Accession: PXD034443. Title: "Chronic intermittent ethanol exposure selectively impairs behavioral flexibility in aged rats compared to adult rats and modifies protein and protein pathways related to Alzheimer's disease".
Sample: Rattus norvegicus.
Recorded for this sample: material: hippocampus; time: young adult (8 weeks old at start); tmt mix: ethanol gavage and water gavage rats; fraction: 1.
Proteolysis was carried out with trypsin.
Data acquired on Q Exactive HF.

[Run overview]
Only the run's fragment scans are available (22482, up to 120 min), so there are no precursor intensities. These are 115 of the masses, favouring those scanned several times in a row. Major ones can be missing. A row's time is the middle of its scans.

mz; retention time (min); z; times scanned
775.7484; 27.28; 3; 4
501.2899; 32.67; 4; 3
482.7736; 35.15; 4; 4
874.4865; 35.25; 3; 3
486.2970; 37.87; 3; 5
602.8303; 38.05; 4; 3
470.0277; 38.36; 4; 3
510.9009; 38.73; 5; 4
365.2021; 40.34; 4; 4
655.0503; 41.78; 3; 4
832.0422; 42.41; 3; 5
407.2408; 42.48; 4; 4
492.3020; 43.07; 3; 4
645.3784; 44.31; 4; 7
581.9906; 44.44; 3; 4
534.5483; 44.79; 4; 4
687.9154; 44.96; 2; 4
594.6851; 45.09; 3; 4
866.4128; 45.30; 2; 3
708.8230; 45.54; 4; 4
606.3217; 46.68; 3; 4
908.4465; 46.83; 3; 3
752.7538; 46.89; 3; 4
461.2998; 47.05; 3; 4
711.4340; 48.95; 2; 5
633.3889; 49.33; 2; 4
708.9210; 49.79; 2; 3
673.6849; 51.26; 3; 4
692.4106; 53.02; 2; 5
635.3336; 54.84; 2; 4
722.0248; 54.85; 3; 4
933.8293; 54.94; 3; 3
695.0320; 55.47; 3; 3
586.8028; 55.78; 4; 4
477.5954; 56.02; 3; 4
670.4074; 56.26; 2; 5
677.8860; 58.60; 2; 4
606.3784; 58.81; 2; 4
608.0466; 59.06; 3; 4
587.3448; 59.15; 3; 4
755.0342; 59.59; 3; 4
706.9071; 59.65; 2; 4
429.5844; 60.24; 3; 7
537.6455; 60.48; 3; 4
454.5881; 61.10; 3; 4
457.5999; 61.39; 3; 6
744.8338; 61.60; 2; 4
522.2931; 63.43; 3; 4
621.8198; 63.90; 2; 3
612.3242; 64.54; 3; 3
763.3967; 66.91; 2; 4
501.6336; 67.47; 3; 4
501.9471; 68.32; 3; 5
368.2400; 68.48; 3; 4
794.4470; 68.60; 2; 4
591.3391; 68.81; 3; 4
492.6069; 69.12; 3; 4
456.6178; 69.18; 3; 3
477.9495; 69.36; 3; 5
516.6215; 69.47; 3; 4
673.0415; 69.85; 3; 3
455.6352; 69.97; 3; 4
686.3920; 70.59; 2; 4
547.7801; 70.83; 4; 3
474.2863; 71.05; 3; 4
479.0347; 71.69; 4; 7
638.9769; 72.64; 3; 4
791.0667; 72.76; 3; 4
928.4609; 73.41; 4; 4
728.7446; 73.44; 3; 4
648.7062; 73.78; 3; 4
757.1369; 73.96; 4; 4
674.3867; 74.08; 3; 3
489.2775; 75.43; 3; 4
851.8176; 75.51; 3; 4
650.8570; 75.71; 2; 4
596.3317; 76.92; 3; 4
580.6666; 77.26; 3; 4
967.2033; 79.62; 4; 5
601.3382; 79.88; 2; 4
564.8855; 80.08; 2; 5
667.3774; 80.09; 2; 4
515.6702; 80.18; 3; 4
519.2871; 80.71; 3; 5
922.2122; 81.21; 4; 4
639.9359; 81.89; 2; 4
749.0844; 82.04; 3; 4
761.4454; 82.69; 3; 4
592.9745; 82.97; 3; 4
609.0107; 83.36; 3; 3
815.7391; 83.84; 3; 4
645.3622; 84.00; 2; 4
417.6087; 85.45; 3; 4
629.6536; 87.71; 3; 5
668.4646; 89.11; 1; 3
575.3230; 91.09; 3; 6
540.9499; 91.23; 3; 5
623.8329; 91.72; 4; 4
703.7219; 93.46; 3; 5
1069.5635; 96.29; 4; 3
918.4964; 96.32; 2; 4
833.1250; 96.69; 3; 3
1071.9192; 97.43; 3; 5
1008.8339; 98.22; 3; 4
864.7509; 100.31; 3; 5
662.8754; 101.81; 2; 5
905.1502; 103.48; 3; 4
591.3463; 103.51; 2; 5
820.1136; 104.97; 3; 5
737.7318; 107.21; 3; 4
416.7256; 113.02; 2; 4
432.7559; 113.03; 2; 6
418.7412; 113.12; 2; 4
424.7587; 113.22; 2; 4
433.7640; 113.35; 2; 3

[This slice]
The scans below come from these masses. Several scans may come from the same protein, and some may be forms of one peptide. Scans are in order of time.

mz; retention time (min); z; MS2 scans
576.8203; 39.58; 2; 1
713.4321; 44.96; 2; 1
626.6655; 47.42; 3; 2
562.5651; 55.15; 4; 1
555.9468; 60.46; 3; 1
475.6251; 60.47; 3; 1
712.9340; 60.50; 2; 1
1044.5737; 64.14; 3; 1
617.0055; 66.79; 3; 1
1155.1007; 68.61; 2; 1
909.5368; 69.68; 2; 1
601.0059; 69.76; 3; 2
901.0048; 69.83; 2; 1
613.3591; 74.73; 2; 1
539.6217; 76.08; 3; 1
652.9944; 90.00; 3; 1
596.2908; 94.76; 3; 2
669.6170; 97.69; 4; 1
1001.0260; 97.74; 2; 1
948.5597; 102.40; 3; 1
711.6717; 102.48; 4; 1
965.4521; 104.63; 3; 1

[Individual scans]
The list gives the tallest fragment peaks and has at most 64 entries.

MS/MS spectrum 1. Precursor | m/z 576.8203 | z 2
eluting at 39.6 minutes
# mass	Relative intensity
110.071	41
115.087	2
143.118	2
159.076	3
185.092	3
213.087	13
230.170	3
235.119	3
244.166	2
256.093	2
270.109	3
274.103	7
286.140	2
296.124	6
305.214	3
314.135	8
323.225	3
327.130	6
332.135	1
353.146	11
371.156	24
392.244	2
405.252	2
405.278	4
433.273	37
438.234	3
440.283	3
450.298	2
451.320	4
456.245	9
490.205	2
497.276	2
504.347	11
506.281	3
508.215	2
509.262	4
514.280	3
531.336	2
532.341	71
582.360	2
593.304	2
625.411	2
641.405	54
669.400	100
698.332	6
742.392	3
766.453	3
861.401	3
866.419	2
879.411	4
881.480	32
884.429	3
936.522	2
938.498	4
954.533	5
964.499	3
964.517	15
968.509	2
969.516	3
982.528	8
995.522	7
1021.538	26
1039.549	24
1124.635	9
Match: not identified

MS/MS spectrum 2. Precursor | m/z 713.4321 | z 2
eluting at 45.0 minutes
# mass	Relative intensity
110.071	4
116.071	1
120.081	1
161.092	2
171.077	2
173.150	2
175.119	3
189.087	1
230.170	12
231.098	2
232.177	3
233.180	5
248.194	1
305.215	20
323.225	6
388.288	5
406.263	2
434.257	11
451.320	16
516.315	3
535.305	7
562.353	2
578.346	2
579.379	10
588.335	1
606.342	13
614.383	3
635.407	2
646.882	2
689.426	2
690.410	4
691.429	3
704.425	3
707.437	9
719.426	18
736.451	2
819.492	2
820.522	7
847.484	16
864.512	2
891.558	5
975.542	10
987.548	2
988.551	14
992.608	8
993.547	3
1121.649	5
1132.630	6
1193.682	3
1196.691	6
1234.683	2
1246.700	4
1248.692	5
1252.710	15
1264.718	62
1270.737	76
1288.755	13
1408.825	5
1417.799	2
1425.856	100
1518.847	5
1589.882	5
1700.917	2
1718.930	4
Match: (+304.21)-ETALQQK(+304.21) - 95%
Protein: Signal transducer and activator of transcription 5A (Stat5a, Q62771) (or a close relative)
Peak annotations: 305.215 = whole tag; 406.263 = a1; 434.257 = b1; 451.320 = y1; 535.305 = b2; 562.353 = y2-NH3; 578.346 = a3; 579.379 = y2; 588.335 = b3-H2O; 606.342 = b3; 689.426 = y3-H2O; 690.410 = y3-NH3; 691.429 = a4; 704.425 = parent-H2O²⁺; 707.437 = y3; 719.426 = b4; 819.492 = a5; 820.522 = y4; 847.484 = b5; 891.558 = y5; 975.542 = b6; 992.608 = y6; 1425.856 = parent

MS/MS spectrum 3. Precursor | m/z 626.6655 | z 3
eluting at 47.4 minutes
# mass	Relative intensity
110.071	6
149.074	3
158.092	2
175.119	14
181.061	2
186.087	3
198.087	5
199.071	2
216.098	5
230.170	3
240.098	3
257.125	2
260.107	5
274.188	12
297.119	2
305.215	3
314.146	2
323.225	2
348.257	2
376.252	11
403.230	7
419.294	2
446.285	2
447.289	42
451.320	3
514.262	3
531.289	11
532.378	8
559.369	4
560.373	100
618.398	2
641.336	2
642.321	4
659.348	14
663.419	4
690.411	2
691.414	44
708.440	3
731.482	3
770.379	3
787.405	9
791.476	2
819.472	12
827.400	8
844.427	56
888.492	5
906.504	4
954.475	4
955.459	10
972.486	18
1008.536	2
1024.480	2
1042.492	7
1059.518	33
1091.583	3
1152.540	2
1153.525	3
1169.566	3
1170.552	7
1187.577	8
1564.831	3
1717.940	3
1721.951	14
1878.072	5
Match: (+304.21)-AALMQSQGQQQEVR - 99%
Protein: Nuclear mitotic apparatus protein 1 (Numa1, F1LW91)
Peak annotations: 158.092 = y1-NH3; 175.119 = y1; 186.087 = internal QG; 198.087 = internal QS-H2O; 216.098 = internal QS; 257.125 = internal QQ; 260.107 = internal MQ; 274.188 = y2; 305.215 = whole tag; 314.146 = internal QGQ; 348.257 = a1; 376.252 = b1; 403.230 = y3; 419.294 = a2; 447.289 = b2; 514.262 = y4-NH3; 531.289 = y4; 532.378 = a3; 560.373 = b3; 641.336 = y5-H2O; 642.321 = y5-NH3; 659.348 = y5; 663.419 = a4; 691.414 = b4; 770.379 = y6-NH3; 787.405 = y6; 791.476 = a5; 819.472 = b5; 827.400 = y7-NH3; 844.427 = y7; 888.492 = b6-H2O; 906.504 = b6; 954.475 = y8-H2O; 955.459 = y8-NH3; 972.486 = y8; 1042.492 = y9-NH3; 1059.518 = y9; 1091.583 = b8; 1169.566 = y10-H2O; 1170.552 = y10-NH3; 1187.577 = y10

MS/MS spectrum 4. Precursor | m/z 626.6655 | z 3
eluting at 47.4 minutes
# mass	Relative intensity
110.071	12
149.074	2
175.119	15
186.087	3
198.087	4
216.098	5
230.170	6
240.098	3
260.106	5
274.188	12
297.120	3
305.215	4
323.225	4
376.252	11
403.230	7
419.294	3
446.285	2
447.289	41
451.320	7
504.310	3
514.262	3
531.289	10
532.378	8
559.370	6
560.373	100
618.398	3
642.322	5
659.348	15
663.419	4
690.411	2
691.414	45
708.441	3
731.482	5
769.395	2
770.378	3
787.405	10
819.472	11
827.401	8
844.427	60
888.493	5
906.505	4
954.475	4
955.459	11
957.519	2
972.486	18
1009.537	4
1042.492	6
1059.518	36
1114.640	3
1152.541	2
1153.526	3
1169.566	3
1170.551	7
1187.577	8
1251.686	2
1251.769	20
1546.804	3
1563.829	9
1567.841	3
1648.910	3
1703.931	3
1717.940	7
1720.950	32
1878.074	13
Same precursor as scan 3 and at about the same time. Recurring here: scan 3's y3, y4, y5, y6, y7, y8, y9 and y10.
Match: (+304.21)-AALMQSQGQQQEVR - 99%
Protein: Nuclear mitotic apparatus protein 1 (Numa1, F1LW91)
Peak annotations: 175.119 = y1; 186.087 = internal QG; 198.087 = internal QS-H2O; 216.098 = internal QS; 260.106 = internal MQ; 274.188 = y2; 305.215 = whole tag; 376.252 = b1; 403.230 = y3; 419.294 = a2; 447.289 = b2; 514.262 = y4-NH3; 531.289 = y4; 532.378 = a3; 560.373 = b3; 642.322 = y5-NH3; 659.348 = y5; 663.419 = a4; 691.414 = b4; 769.395 = y6-H2O; 770.378 = y6-NH3; 787.405 = y6; 819.472 = b5; 827.401 = y7-NH3; 844.427 = y7; 888.493 = b6-H2O; 906.505 = b6; 954.475 = y8-H2O; 955.459 = y8-NH3; 972.486 = y8; 1042.492 = y9-NH3; 1059.518 = y9; 1169.566 = y10-H2O; 1170.551 = y10-NH3; 1187.577 = y10

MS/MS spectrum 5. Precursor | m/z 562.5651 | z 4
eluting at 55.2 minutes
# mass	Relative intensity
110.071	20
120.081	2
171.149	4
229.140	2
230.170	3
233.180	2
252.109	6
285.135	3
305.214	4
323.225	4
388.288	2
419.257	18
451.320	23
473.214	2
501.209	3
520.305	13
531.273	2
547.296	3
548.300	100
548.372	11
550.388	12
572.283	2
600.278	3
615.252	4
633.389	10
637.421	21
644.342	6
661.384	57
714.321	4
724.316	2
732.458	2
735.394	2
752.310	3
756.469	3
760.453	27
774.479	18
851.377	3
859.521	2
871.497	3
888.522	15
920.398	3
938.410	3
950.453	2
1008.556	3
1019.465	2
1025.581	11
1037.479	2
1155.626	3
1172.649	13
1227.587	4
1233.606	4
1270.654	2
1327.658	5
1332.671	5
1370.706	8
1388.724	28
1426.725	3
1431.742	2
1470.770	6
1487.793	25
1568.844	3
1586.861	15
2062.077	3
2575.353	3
Match: (+304.21)-NEIVVTDFHNHSVK(+304.21) - 99%
Protein: Tripartite motif-containing protein 3 (Trim3, O70277)
Peak annotations: 110.071 = imm(H); 120.081 = imm(F); 252.109 = internal HN; 285.135 = internal FH; 305.214 = whole tag; 419.257 = b1; 451.320 = y1; 501.209 = internal TDFH; 520.305 = a2; 531.273 = b2-NH3; 548.300 = b2; 550.388 = y2; 633.389 = a3; 637.421 = y3; 644.342 = y8²⁺; 661.384 = b3; 732.458 = a4; 735.394 = y10-H2O²⁺; 756.469 = y4-H2O; 760.453 = b4; 774.479 = y4; 859.521 = b5; 871.497 = y5-NH3; 888.522 = y5; 1008.556 = y6-NH3; 1025.581 = y6; 1155.626 = y7-NH3; 1172.649 = y7; 1270.654 = y8-NH3; 1370.706 = y9-H2O; 1388.724 = y9; 1470.770 = y10-NH3; 1487.793 = y10; 1568.844 = y11-H2O; 1586.861 = y11

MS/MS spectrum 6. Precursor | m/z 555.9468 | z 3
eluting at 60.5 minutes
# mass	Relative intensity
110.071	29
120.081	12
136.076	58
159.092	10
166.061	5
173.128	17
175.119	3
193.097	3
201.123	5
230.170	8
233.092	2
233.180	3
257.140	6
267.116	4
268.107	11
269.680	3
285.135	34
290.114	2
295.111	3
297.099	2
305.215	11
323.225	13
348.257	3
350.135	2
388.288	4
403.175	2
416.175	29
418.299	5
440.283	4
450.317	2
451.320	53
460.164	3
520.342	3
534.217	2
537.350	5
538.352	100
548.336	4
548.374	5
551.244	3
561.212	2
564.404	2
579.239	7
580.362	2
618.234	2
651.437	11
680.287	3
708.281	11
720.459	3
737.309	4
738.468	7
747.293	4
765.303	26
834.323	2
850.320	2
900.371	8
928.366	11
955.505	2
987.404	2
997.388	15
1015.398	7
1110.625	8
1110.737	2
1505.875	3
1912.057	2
Match: FHMYEGYSLSK(+304.21) - 99%
Protein: Purine nucleoside phosphorylase (Pnp, P85973)
Peak annotations: 110.071 = imm(H); 120.081 = imm(F); 136.076 = imm(Y); 173.128 = internal SL-CO; 201.123 = internal SL; 257.140 = a2; 267.116 = internal MY-CO; 269.680 = y2²⁺; 285.135 = b2; 295.111 = internal MY; 305.215 = whole tag; 350.135 = internal YEG; 416.175 = b3; 451.320 = y1; 520.342 = y2-H2O; 538.352 = y2; 551.244 = a4; 561.212 = internal HMYE; 579.239 = b4; 651.437 = y3; 680.287 = a5; 708.281 = b5; 720.459 = y4-H2O; 737.309 = a6; 738.468 = y4; 747.293 = b6-H2O; 765.303 = b6; 900.371 = a7; 928.366 = b7; 987.404 = a8; 997.388 = b8-H2O; 1015.398 = b8

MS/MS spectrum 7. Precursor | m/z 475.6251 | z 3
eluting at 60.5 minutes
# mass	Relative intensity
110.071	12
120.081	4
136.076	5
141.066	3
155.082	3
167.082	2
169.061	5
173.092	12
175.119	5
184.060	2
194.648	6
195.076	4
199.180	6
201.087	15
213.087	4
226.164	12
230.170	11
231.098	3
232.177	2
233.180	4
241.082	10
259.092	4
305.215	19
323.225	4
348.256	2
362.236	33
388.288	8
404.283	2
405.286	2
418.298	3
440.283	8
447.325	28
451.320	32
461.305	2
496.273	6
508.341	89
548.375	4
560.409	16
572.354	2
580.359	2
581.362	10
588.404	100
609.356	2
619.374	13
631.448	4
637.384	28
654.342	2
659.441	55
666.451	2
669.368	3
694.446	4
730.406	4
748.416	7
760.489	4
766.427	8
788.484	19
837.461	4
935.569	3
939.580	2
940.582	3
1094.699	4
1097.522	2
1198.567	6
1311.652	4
Match: (+304.21)-GLIAEEGK(+304.21) - 90%; alternatively (+304.21)-VIAAEGEK(+304.21) - 5%
More than one sequence is compatible with the scan.
Protein: TBC1 domain family member 8B (Tbc1d8b, A0A0G2K9M5)
Peak annotations, taking the likeliest candidate: 173.092 = internal AE-CO; 201.087 = internal AE; 226.164 = y1²⁺; 231.098 = internal EE-CO; 241.082 = internal EE-H2O; 259.092 = internal EE; 305.215 = whole tag; 362.236 = b1; 447.325 = a2; 451.320 = y1; 508.341 = y2; 560.409 = a3; 588.404 = b3; 619.374 = y3-H2O; 631.448 = a4; 637.384 = y3; 659.441 = b4; 748.416 = y4-H2O; 760.489 = a5; 766.427 = y4; 788.484 = b5; 837.461 = y5

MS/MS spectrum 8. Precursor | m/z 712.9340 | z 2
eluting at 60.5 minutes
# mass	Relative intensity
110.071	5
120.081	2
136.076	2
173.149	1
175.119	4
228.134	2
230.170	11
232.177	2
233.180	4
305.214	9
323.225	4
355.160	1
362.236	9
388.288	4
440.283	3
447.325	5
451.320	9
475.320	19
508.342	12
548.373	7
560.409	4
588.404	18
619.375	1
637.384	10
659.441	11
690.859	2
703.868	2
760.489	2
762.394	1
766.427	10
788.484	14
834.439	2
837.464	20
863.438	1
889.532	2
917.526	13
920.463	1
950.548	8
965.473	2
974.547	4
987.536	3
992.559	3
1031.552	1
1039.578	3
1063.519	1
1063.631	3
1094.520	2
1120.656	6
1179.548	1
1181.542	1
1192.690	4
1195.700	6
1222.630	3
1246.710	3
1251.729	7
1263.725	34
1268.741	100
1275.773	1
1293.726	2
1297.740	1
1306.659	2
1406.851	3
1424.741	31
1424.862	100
Same neutral mass as scan 7, in a different charge state and at about the same time. Shared peaks include that scan's b3, b4, b5, y1, y2, y3, y4 and y5.
Match: (+304.21)-GLIAEEGK(+304.21) - 99%
Protein: TBC1 domain family member 8B (Tbc1d8b, A0A0G2K9M5)
Peak annotations: 305.214 = whole tag; 362.236 = b1; 447.325 = a2; 451.320 = y1; 475.320 = b2; 508.342 = y2; 560.409 = a3; 588.404 = b3; 619.375 = y3-H2O; 637.384 = y3; 659.441 = b4; 760.489 = a5; 766.427 = y4; 788.484 = b5; 837.464 = y5; 889.532 = a6; 917.526 = b6; 950.548 = y6; 974.547 = b7; 1063.631 = y7; 1424.862 = parent

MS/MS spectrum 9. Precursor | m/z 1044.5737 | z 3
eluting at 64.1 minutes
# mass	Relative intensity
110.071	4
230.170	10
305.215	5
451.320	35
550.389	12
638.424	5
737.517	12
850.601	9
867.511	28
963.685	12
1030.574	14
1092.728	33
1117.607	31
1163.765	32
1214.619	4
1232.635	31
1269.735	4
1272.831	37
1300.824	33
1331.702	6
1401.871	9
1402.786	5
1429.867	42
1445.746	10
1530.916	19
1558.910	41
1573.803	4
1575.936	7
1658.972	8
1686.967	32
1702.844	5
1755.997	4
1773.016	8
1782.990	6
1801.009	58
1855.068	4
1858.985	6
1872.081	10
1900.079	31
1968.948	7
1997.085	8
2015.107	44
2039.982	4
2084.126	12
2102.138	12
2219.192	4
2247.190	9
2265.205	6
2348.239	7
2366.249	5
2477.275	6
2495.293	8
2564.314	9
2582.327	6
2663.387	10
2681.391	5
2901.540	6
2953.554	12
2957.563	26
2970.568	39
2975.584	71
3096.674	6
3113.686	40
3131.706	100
Match: (+304.21)-K(+304.21)LLEAHEEQNVDSYTESVK(+304.21) - 99%
Protein: Alpha-soluble NSF attachment protein (Napa, P54921)
Peak annotations: 110.071 = imm(H); 305.215 = whole tag; 451.320 = y1; 550.389 = y2; 737.517 = b1; 850.601 = b2; 867.511 = y5; 963.685 = b3; 1030.574 = y6; 1092.728 = b4; 1117.607 = y7; 1163.765 = b5; 1214.619 = y8-H2O; 1232.635 = y8; 1272.831 = a6; 1300.824 = b6; 1331.702 = y9; 1401.871 = a7; 1429.867 = b7; 1445.746 = y10; 1530.916 = a8; 1558.910 = b8; 1573.803 = y11; 1658.972 = a9; 1686.967 = b9; 1702.844 = y12; 1773.016 = a10; 1782.990 = b10-H2O; 1801.009 = b10; 1872.081 = a11; 1900.079 = b11; 1968.948 = y14; 1997.085 = b12-H2O; 2015.107 = b12; 2039.982 = y15; 2084.126 = b13-H2O; 2102.138 = b13; 2247.190 = b14-H2O; 2265.205 = b14; 2348.239 = b15-H2O; 2366.249 = b15; 2477.275 = b16-H2O; 2495.293 = b16; 2564.314 = b17-H2O; 2582.327 = b17; 2663.387 = b18-H2O; 2681.391 = b18; 3131.706 = parent

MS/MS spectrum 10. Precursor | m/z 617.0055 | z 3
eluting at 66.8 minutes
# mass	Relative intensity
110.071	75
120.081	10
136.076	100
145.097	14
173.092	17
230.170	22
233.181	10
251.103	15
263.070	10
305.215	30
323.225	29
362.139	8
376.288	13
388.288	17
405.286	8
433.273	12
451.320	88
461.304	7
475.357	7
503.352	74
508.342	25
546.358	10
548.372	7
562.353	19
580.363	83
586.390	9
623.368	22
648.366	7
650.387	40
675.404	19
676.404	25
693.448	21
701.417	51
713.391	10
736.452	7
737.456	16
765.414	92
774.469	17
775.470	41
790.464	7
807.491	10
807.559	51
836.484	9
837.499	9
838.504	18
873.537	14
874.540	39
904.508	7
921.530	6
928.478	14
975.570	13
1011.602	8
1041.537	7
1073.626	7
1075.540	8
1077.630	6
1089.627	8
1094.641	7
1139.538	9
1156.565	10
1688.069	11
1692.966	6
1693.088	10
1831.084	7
Match: (+304.21)-VVM(+15.99)DYNNLEK(+304.21) - 99%
Protein: Purine nucleoside phosphorylase (Pnp, P85973)
Peak annotations: 136.076 = imm(Y); 263.070 = internal M(+15.99)D; 305.215 = whole tag; 362.139 = internal VM(+15.99)D; 376.288 = a1; 451.320 = y1; 475.357 = a2; 503.352 = b2; 562.353 = y2-H2O; 580.363 = y2; 586.390 = b3-CH4SO; 650.387 = b3; 693.448 = y3; 701.417 = b4-CH4SO; 765.414 = b4; 790.464 = y4-NH3; 807.491 = y4; 904.508 = y5-NH3; 921.530 = y5; 928.478 = b5; 1139.538 = b7-NH3; 1156.565 = b7
Probable second peptide in the scan: (+304.21)-QLEVVHTLDGK(+304.21) (3+, m/z 616.37): 508.342 = y2; 546.358 = b2; 623.368 = y3; 675.404 = b3; 736.452 = y4; 774.469 = b4; 837.499 = y5; 873.537 = b5; 1073.626 = y7

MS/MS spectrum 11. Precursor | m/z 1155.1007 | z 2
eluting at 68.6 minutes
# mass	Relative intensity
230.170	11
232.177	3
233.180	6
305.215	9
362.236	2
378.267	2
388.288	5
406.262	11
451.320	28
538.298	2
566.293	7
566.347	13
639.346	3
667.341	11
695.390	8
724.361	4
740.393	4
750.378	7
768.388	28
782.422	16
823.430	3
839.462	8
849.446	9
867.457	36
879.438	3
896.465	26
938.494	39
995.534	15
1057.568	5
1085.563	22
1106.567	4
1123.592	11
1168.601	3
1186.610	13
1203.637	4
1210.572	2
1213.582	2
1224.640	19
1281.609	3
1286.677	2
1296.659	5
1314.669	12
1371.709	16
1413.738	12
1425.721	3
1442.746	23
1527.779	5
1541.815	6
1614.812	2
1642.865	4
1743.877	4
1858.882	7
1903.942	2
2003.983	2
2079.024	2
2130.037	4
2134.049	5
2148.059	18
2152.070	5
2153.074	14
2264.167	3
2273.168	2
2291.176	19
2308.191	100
Match: (+304.21)-TC(+57.02)TTVAFTQVNSEDK(+304.21) - 99%
Protein: 60S ribosomal protein L7a (AABR07003273.1, A0A0G2K6A5)
Peak annotations: 305.215 = whole tag; 378.267 = a1; 406.262 = b1; 451.320 = y1; 538.298 = a2; 566.293 = b2; 566.347 = y2; 639.346 = a3; 667.341 = b3; 695.390 = y3; 740.393 = a4; 750.378 = b4-H2O; 768.388 = b4; 782.422 = y4; 839.462 = a5; 849.446 = b5-H2O; 867.457 = b5; 879.438 = y5-NH3; 896.465 = y5; 938.494 = b6; 995.534 = y6; 1057.568 = a7; 1085.563 = b7; 1106.567 = y7-NH3; 1123.592 = y7; 1168.601 = b8-H2O; 1186.610 = b8; 1224.640 = y8; 1286.677 = a9; 1296.659 = b9-H2O; 1314.669 = b9; 1371.709 = y9; 1413.738 = b10; 1425.721 = y10-NH3; 1442.746 = y10; 1527.779 = b11; 1541.815 = y11; 1614.812 = b12; 1642.865 = y12; 1858.882 = b14; 1903.942 = y14

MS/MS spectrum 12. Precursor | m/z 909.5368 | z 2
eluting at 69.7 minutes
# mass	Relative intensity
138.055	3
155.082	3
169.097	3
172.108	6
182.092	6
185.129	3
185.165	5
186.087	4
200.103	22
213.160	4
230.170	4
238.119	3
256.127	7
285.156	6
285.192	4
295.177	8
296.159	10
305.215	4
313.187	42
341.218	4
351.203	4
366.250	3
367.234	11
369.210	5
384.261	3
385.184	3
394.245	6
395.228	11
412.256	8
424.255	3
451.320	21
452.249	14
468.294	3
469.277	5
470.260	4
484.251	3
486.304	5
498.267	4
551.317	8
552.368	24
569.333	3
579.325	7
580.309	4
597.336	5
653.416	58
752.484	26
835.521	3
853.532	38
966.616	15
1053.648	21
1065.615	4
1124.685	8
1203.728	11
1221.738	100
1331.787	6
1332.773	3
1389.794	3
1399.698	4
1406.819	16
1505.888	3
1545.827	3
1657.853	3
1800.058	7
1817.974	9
Match: QALVGQPASLTVTTK(+304.21) - 99%
Protein: Tripartite motif-containing protein 3 (Trim3, O70277)
Peak annotations: 169.097 = internal PA; 172.108 = a2; 182.092 = b2-H2O; 185.129 = internal AL; 185.165 = internal LV-CO; 186.087 = internal GQ; 200.103 = b2; 213.160 = internal LV; 238.119 = internal PAS-H2O; 256.127 = internal PAS; 285.156 = internal VGQ; 285.192 = a3; 295.177 = b3-H2O; 296.159 = b3-NH3; 305.215 = whole tag; 313.187 = b3; 341.218 = internal ALVG; 384.261 = a4; 394.245 = b4-H2O; 395.228 = b4-NH3; 412.256 = b4; 451.320 = y1; 452.249 = b5-NH3; 469.277 = b5; 470.260 = internal PASLT; 552.368 = y2; 569.333 = internal PASLTV; 579.325 = b6-H2O; 580.309 = b6-NH3; 597.336 = b6; 653.416 = y3; 752.484 = y4; 835.521 = y5-H2O; 853.532 = y5; 966.616 = y6; 1053.648 = y7; 1124.685 = y8; 1203.728 = y9-H2O; 1221.738 = y9; 1331.787 = y10-H2O; 1332.773 = y10-NH3; 1389.794 = y11-NH3; 1406.819 = y11; 1505.888 = y12

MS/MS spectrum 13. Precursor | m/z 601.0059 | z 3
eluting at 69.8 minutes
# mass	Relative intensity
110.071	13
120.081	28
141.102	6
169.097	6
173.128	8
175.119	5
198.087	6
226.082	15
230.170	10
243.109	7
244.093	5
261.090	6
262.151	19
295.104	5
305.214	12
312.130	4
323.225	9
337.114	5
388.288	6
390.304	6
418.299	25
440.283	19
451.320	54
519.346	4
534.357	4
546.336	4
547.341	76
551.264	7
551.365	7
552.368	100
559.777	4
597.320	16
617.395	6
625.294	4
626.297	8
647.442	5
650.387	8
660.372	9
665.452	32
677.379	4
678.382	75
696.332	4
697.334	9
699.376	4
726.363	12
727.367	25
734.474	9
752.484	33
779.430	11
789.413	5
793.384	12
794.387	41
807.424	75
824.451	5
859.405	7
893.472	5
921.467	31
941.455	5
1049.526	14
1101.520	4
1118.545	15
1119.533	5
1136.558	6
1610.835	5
Match: (+304.21)-LEMENQSLTK(+304.21) - 99%
Protein: Coiled coil domain containing 88A (Ccdc88a, A0ABK0LW68)
Peak annotations: 226.082 = internal EN-H2O; 243.109 = internal NQ; 244.093 = internal EN; 261.090 = internal EM; 305.214 = whole tag; 390.304 = a1; 418.299 = b1; 451.320 = y1; 519.346 = a2; 534.357 = y2-H2O; 547.341 = b2; 552.368 = y2; 647.442 = y3-H2O; 650.387 = a3; 660.372 = b3-H2O; 665.452 = y3; 678.382 = b3; 734.474 = y4-H2O; 752.484 = y4; 779.430 = a4; 789.413 = b4-H2O; 807.424 = b4; 893.472 = a5; 921.467 = b5; 1049.526 = b6; 1118.545 = b7-H2O; 1119.533 = b7-NH3; 1136.558 = b7
Probable second peptide in the scan: (+304.21)-YEEMFPAFTDSR (3+, m/z 599.62): 175.119 = y1; 262.151 = y2; 597.320 = b2; 625.294 = y5; 696.332 = y6; 726.363 = b3; 793.384 = y7; 1101.520 = b6

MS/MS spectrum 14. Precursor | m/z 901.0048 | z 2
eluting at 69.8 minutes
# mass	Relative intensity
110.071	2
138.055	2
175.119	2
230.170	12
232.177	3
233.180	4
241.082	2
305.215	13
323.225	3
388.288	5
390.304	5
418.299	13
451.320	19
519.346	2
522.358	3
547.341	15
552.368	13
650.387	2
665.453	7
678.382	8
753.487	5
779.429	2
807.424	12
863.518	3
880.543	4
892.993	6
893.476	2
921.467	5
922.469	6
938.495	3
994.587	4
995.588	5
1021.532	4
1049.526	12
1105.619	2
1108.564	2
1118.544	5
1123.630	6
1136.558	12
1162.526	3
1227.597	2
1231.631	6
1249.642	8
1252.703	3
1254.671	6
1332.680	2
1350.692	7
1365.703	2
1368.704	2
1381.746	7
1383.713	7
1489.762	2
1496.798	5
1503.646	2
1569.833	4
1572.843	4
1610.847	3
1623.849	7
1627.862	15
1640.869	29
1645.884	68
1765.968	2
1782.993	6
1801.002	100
Same neutral mass as scan 13, at another charge and at about the same time. The peaks in common include scan 13's b3, b4, b5, b6, b7, y1, y2 and y3.
Match: (+304.21)-LEMENQSLTK(+304.21) - 99%
Protein: Coiled coil domain containing 88A (Ccdc88a, A0ABK0LW68)
Peak annotations: 305.215 = whole tag; 390.304 = a1; 418.299 = b1; 451.320 = y1; 519.346 = a2; 547.341 = b2; 552.368 = y2; 650.387 = a3; 665.453 = y3; 678.382 = b3; 779.429 = a4; 807.424 = b4; 863.518 = y5-NH3; 880.543 = y5; 893.476 = a5; 921.467 = b5; 994.587 = y6; 995.588 = y6 iso1; 1021.532 = a6; 1049.526 = b6; 1105.619 = y7-H2O; 1108.564 = a7; 1118.544 = b7-H2O; 1123.630 = y7; 1136.558 = b7; 1231.631 = b8-H2O; 1249.642 = b8; 1254.671 = y8; 1332.680 = b9-H2O; 1350.692 = b9; 1365.703 = y9-H2O; 1383.713 = y9; 1801.002 = parent

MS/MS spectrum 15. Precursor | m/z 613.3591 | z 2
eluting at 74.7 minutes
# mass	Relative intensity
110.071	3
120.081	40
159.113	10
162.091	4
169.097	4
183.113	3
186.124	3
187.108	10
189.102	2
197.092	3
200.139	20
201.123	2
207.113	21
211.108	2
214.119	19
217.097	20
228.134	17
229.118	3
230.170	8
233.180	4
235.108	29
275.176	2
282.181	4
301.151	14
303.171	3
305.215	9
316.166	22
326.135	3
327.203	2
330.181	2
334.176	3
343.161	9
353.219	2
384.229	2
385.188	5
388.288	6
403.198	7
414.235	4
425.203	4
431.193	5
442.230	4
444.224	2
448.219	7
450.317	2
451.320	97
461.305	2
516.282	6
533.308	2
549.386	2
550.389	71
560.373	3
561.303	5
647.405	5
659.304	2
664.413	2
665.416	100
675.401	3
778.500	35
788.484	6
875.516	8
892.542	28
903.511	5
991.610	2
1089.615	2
Match: FSVNLDVK(+304.21) - 99%
Protein: Alpha-crystallin B chain (Cryab, P23928)
Peak annotations: 120.081 = imm(F); 159.113 = internal SV-CO; 169.097 = internal SV-H2O; 186.124 = internal VN-CO; 187.108 = internal SV; 200.139 = internal NL-CO; 201.123 = internal LD-CO; 207.113 = a2; 214.119 = internal VN; 217.097 = b2-H2O; 228.134 = internal NL; 229.118 = internal LD; 235.108 = b2; 301.151 = internal SVN; 305.215 = whole tag; 316.166 = b3-H2O; 327.203 = internal VNL; 334.176 = b3; 343.161 = internal NLD; 414.235 = internal SVNL; 431.193 = b4-NH3; 442.230 = internal VNLD; 448.219 = b4; 451.320 = y1; 533.308 = a5; 550.389 = y2; 561.303 = b5; 647.405 = y3-H2O; 659.304 = b6-NH3; 665.416 = y3; 778.500 = y4; 875.516 = y5-NH3; 892.542 = y5; 991.610 = y6

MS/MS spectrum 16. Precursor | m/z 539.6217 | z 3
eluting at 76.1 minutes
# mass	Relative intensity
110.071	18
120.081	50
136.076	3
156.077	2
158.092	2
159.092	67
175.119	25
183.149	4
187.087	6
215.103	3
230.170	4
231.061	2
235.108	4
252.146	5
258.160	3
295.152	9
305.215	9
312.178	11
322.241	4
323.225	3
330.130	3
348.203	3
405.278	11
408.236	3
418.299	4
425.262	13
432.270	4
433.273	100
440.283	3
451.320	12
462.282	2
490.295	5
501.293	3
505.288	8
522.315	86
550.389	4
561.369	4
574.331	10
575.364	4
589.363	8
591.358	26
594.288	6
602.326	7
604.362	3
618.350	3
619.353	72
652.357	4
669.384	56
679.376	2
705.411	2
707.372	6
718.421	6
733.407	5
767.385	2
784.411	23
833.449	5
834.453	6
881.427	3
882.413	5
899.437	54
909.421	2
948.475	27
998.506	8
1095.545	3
Match: (+304.21)-QWVDDFPLHR - 99%
Protein: Krev interaction trapped protein 1 (Krit1, A6K277)
Peak annotations: 110.071 = imm(H); 120.081 = imm(F); 158.092 = y1-NH3; 159.092 = imm(W); 175.119 = y1; 215.103 = internal VD; 231.061 = internal DD; 295.152 = y2-NH3; 305.215 = whole tag; 312.178 = y2; 330.130 = internal VDD; 348.203 = internal PLH; 405.278 = a1; 408.236 = y3-NH3; 425.262 = y3; 433.273 = b1; 505.288 = y4-NH3; 522.315 = y4; 591.358 = a2; 602.326 = b2-NH3; 619.353 = b2; 652.357 = y5-NH3; 669.384 = y5; 718.421 = b3; 767.385 = y6-NH3; 784.411 = y6; 833.449 = b4; 881.427 = y7-H2O; 882.413 = y7-NH3; 899.437 = y7; 948.475 = b5; 998.506 = y8; 1095.545 = b6

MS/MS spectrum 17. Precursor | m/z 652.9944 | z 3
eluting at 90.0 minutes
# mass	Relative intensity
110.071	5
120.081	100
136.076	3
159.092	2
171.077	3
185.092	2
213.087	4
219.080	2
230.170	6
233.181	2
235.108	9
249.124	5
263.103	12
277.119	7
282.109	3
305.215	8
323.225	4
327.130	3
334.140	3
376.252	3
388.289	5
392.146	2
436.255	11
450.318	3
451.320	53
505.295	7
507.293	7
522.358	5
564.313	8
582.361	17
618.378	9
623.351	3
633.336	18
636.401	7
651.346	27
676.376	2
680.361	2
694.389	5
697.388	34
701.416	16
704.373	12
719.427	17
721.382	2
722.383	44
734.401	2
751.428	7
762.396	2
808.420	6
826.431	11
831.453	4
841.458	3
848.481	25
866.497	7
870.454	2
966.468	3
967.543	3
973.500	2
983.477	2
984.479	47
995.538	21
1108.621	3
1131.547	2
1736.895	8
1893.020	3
Match: (+304.21)-MAGSAFDFEN(+0.98)MK(+304.21) - 99%
Protein: Rab GDP dissociation inhibitor alpha (Gdi1, P50398)
Peak annotations: 120.081 = imm(F); 235.108 = internal FD-CO; 249.124 = internal FE-CO; 263.103 = internal FD; 277.119 = internal FE; 305.215 = whole tag; 334.140 = internal AFD; 392.146 = internal DFE; 436.255 = b1; 451.320 = y1; 507.293 = b2; 564.313 = b3; 582.361 = y2; 623.351 = a4; 633.336 = b4-H2O; 651.346 = b4; 680.361 = y3-NH3; 694.389 = a5; 697.388 = y3; 704.373 = b5-H2O; 722.383 = b5; 808.420 = y4-H2O; 826.431 = y4; 966.468 = b7-H2O; 973.500 = y5; 984.479 = b7; 1131.547 = b8

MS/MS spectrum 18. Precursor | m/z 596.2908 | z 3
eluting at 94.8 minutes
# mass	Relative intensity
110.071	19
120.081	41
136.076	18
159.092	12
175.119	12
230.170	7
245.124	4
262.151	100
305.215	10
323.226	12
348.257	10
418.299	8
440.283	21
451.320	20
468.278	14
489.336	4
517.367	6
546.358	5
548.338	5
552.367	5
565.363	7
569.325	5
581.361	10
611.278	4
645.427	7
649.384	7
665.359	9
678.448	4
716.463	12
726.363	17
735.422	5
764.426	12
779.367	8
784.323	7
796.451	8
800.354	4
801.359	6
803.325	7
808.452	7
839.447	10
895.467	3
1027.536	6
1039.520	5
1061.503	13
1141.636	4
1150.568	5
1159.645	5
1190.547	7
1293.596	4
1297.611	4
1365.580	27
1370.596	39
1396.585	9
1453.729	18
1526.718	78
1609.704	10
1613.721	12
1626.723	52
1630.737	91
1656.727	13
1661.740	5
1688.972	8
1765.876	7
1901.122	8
Match: unidentified

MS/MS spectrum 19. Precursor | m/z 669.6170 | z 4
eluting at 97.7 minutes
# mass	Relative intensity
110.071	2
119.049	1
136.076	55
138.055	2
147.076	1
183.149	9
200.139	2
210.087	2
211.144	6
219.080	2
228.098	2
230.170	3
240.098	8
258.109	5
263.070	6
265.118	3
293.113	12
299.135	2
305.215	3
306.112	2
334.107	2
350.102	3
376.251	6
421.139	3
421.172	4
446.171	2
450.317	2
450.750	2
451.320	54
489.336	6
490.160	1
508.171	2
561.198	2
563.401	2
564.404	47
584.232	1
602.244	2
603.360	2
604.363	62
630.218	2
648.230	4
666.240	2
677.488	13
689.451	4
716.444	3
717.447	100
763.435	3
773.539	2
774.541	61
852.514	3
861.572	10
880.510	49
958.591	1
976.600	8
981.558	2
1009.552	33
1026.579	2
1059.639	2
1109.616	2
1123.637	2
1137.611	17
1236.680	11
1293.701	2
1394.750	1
Match: (+304.21)-AIDIYEQVGTSAM(+15.99)DSPLLK(+304.21) - 99%
Protein: Alpha-soluble NSF attachment protein (Napa, P54921)
Peak annotations: 136.076 = imm(Y); 183.149 = internal PL-CO; 211.144 = internal PL; 219.080 = internal AM(+15.99); 240.098 = internal EQ-H2O; 258.109 = internal EQ; 263.070 = internal M(+15.99)D; 265.118 = internal YE-CO; 293.113 = internal YE; 305.215 = whole tag; 306.112 = internal SAM(+15.99); 334.107 = internal AM(+15.99)D; 350.102 = internal M(+15.99)DS; 376.251 = b1; 421.139 = internal SAM(+15.99)D; 421.172 = internal YEQ; 451.320 = y1; 489.336 = b2; 564.404 = y2; 604.363 = b3; 677.488 = y3; 689.451 = a4; 717.447 = b4; 774.541 = y4; 852.514 = a5; 861.572 = y5; 880.510 = b5; 958.591 = y6-H2O; 976.600 = y6; 981.558 = a6; 1009.552 = b6; 1059.639 = y7-CH4SO; 1109.616 = a7; 1123.637 = y7; 1137.611 = b7; 1236.680 = b8; 1293.701 = b9; 1394.750 = b10

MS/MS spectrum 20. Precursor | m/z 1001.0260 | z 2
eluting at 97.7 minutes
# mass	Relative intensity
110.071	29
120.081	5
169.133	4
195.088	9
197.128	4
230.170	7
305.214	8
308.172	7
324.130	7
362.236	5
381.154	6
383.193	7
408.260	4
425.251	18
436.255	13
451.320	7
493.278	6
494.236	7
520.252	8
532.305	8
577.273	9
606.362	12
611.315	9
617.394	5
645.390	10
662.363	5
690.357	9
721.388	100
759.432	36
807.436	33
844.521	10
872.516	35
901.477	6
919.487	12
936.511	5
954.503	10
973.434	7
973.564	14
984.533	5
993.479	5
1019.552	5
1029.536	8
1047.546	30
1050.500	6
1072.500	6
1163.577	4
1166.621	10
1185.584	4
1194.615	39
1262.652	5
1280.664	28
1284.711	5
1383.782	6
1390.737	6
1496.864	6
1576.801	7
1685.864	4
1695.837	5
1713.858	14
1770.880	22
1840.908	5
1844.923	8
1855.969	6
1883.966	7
Match: (+304.21)-MGLDPTQFPVGEHGIV - 99%
Protein: Methylthioribulose-1-phosphate dehydratase (Apip, D3ZUI1)
Peak annotations: 110.071 = imm(H); 120.081 = imm(F); 169.133 = internal PV-CO; 195.088 = internal HG; 197.128 = internal PV; 305.214 = whole tag; 308.172 = internal HGI; 324.130 = internal GEH; 381.154 = internal GEHG; 383.193 = internal GLDP; 408.260 = a1; 425.251 = y4; 436.255 = b1; 493.278 = b2; 520.252 = internal PVGEH; 577.273 = internal PVGEHG; 606.362 = b3; 611.315 = y6; 721.388 = b4; 807.436 = y8; 901.477 = b6-H2O; 919.487 = b6; 954.503 = y9; 1019.552 = a7; 1029.536 = b7-H2O; 1047.546 = b7; 1166.621 = a8; 1194.615 = b8; 1262.652 = y12-H2O; 1280.664 = y12; 1390.737 = b10; 1576.801 = b12; 1685.864 = a13; 1695.837 = b13-H2O; 1713.858 = b13; 1770.880 = b14; 1855.969 = a15; 1883.966 = b15

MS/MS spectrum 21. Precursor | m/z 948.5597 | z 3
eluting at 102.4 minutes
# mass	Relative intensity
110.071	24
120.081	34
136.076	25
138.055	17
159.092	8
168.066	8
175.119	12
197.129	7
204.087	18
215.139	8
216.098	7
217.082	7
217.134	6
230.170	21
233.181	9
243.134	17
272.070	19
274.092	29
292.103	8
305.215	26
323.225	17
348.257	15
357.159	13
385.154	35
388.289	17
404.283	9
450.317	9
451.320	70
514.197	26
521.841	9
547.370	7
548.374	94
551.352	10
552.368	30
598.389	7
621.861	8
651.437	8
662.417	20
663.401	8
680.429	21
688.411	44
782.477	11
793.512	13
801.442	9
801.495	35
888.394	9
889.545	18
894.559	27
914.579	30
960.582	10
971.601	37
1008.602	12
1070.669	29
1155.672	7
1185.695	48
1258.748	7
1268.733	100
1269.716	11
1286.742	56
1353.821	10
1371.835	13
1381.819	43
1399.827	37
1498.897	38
Match: (+304.21)-VFHLLGVDTLVVTNAAGGLNPK(+304.21) - 99%
Protein: Purine nucleoside phosphorylase (Pnp, P85973)
Peak annotations: 110.071 = imm(H); 120.081 = imm(F); 197.129 = internal TL-H2O; 215.139 = internal TL; 216.098 = internal TN; 217.082 = internal DT; 305.215 = whole tag; 404.283 = b1; 451.320 = y1; 548.374 = y2; 551.352 = b2; 662.417 = y3; 688.411 = b3; 801.495 = b4; 889.545 = y6; 914.579 = b5; 960.582 = y7; 971.601 = b6; 1070.669 = b7; 1185.695 = b8; 1258.748 = a9; 1268.733 = b9-H2O; 1286.742 = b9; 1371.835 = a10; 1381.819 = b10-H2O; 1399.827 = b10; 1498.897 = b11

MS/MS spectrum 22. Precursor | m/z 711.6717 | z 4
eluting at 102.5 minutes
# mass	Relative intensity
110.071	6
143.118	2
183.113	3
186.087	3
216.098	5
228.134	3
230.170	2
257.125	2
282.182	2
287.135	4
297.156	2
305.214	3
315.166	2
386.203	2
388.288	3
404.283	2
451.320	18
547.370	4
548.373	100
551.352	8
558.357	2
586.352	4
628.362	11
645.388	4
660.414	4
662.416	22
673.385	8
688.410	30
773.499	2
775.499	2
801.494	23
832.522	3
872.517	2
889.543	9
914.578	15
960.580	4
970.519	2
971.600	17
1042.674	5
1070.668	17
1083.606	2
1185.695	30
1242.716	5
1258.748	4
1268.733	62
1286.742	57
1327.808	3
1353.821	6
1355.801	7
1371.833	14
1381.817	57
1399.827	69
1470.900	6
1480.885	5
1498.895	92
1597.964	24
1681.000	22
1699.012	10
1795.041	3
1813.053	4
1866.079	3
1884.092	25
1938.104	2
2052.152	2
Same neutral mass as scan 21, at another charge and at about the same time. Shared peaks include that scan's b9, b10, b11, y1, y2, y3, y6 and y7.
Match: (+304.21)-VFHLLGVDTLVVTNAAGGLNPK(+304.21) - 99%
Protein: Purine nucleoside phosphorylase (Pnp, P85973)
Peak annotations: 110.071 = imm(H); 186.087 = internal NA; 216.098 = internal TN; 228.134 = internal LN; 257.125 = internal NAA; 287.135 = internal TNA; 297.156 = internal VTN-H2O; 305.214 = whole tag; 315.166 = internal VTN; 386.203 = internal VTNA; 404.283 = b1; 451.320 = y1; 548.373 = y2; 551.352 = b2; 645.388 = y3-NH3; 660.414 = a3; 662.416 = y3; 688.410 = b3; 773.499 = a4; 775.499 = y4; 801.494 = b4; 832.522 = y5; 872.517 = y6-NH3; 889.543 = y6; 914.578 = b5; 960.580 = y7; 971.600 = b6; 1042.674 = a7; 1070.668 = b7; 1185.695 = b8; 1258.748 = a9; 1268.733 = b9-H2O; 1286.742 = b9; 1371.833 = a10; 1381.817 = b10-H2O; 1399.827 = b10; 1470.900 = a11; 1480.885 = b11-H2O; 1498.895 = b11; 1597.964 = b12; 1681.000 = b13-H2O; 1699.012 = b13; 1795.041 = b14-H2O; 1813.053 = b14; 1866.079 = b15-H2O; 1884.092 = b15; 1938.104 = b16-NH3; 2052.152 = b18-NH3

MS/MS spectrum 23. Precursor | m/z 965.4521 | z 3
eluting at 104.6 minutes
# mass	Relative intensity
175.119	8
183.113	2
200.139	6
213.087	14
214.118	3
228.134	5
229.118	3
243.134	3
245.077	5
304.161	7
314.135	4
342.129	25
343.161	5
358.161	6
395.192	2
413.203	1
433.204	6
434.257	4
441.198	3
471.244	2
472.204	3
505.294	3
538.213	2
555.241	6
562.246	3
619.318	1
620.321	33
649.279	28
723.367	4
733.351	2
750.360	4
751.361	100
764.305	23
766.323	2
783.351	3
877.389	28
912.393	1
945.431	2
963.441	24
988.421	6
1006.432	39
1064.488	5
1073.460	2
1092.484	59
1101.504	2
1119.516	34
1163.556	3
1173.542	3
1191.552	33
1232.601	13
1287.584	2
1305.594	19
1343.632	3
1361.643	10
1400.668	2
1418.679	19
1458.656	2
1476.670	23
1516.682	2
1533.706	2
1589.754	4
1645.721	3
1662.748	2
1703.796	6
Match: (+304.21)-EADMPDEVNIDELLELDSEEER - 99%
Protein: Protein phosphatase 1 regulatory subunit 14A (Ppp1r14a, Q99MC0)
Peak annotations: 175.119 = y1; 200.139 = internal NI-CO; 213.087 = internal PD; 214.118 = internal VN; 228.134 = internal NI; 229.118 = internal EV; 243.134 = internal EL; 245.077 = internal DE; 304.161 = y2; 342.129 = internal PDE; 343.161 = internal EVN; 358.161 = internal IDE; 433.204 = y3; 434.257 = b1; 441.198 = internal PDEV; 471.244 = internal IDEL; 472.204 = internal NIDE; 505.294 = b2; 555.241 = internal PDEVN; 562.246 = y4; 620.321 = b3; 649.279 = y5; 723.367 = a4; 733.351 = b4-H2O; 751.361 = b4; 764.305 = y6; 877.389 = y7; 945.431 = b6-H2O; 963.441 = b6; 988.421 = y8-H2O; 1006.432 = y8; 1064.488 = a7; 1092.484 = b7; 1101.504 = y9-H2O; 1119.516 = y9; 1163.556 = a8; 1173.542 = b8-H2O; 1191.552 = b8; 1232.601 = y10; 1287.584 = b9-H2O; 1305.594 = b9; 1343.632 = y11-H2O; 1361.643 = y11; 1400.668 = b10-H2O; 1418.679 = b10; 1458.656 = y12-H2O; 1476.670 = y12; 1516.682 = b11-NH3; 1533.706 = b11; 1589.754 = y13; 1645.721 = b12-NH3; 1662.748 = b12; 1703.796 = y14

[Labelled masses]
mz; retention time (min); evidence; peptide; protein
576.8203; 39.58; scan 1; not assigned; -
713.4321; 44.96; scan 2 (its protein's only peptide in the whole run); (+304.21)-ETALQQK(+304.21); Stat5a (or a close relative) (rests on one peptide)
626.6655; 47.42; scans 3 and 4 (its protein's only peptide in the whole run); (+304.21)-AALMQSQGQQQEVR; Numa1 (rests on one peptide)
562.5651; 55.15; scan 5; (+304.21)-NEIVVTDFHNHSVK(+304.21); Trim3
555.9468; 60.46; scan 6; FHMYEGYSLSK(+304.21); Pnp
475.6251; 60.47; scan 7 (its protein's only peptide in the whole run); (+304.21)-GLIAEEGK(+304.21); Tbc1d8b (rests on one peptide)
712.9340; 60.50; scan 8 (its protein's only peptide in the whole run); (+304.21)-GLIAEEGK(+304.21); Tbc1d8b (rests on one peptide)
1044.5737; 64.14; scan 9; (+304.21)-K(+304.21)LLEAHEEQNVDSYTESVK(+304.21); Napa
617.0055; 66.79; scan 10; (+304.21)-VVM(+15.99)DYNNLEK(+304.21); Pnp
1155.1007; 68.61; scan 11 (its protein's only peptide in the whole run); (+304.21)-TC(+57.02)TTVAFTQVNSEDK(+304.21); 60S ribosomal protein L7a (A0A0G2K6A5) (rests on one peptide)
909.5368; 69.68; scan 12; QALVGQPASLTVTTK(+304.21); Trim3
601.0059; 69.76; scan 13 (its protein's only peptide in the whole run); (+304.21)-LEMENQSLTK(+304.21); Ccdc88a (rests on one peptide)
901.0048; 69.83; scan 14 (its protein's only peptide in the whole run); (+304.21)-LEMENQSLTK(+304.21); Ccdc88a (rests on one peptide)
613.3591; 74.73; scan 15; FSVNLDVK(+304.21); Cryab
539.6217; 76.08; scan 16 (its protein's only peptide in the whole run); (+304.21)-QWVDDFPLHR; Krit1 (rests on one peptide)
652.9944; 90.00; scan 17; (+304.21)-MAGSAFDFEN(+0.98)MK(+304.21); Gdi1
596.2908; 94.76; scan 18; not assigned; -
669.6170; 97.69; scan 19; (+304.21)-AIDIYEQVGTSAM(+15.99)DSPLLK(+304.21); Napa
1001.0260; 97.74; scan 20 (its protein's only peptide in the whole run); (+304.21)-MGLDPTQFPVGEHGIV; Apip (rests on one peptide)
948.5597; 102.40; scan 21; (+304.21)-VFHLLGVDTLVVTNAAGGLNPK(+304.21); Pnp
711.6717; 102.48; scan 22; (+304.21)-VFHLLGVDTLVVTNAAGGLNPK(+304.21); Pnp
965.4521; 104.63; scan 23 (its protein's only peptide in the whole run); (+304.21)-EADMPDEVNIDELLELDSEEER; Ppp1r14a (rests on one peptide)

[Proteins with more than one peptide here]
- Scans 5 and 12: 2 peptides of Tripartite motif-containing protein 3 (Trim3, O70277). These scans cover residues 334-348 and 634-647 of its 744 residues.
- Scans 6, 10, 21 and 22: 3 peptides of Purine nucleoside phosphorylase (Pnp, P85973). These scans cover residues 85-95, 102-123 and 245-254 of its 289 residues.
- Scans 9 and 19: 2 peptides of Alpha-soluble NSF attachment protein (Napa, P54921). These scans cover residues 181-199 and 246-264 of its 295 residues.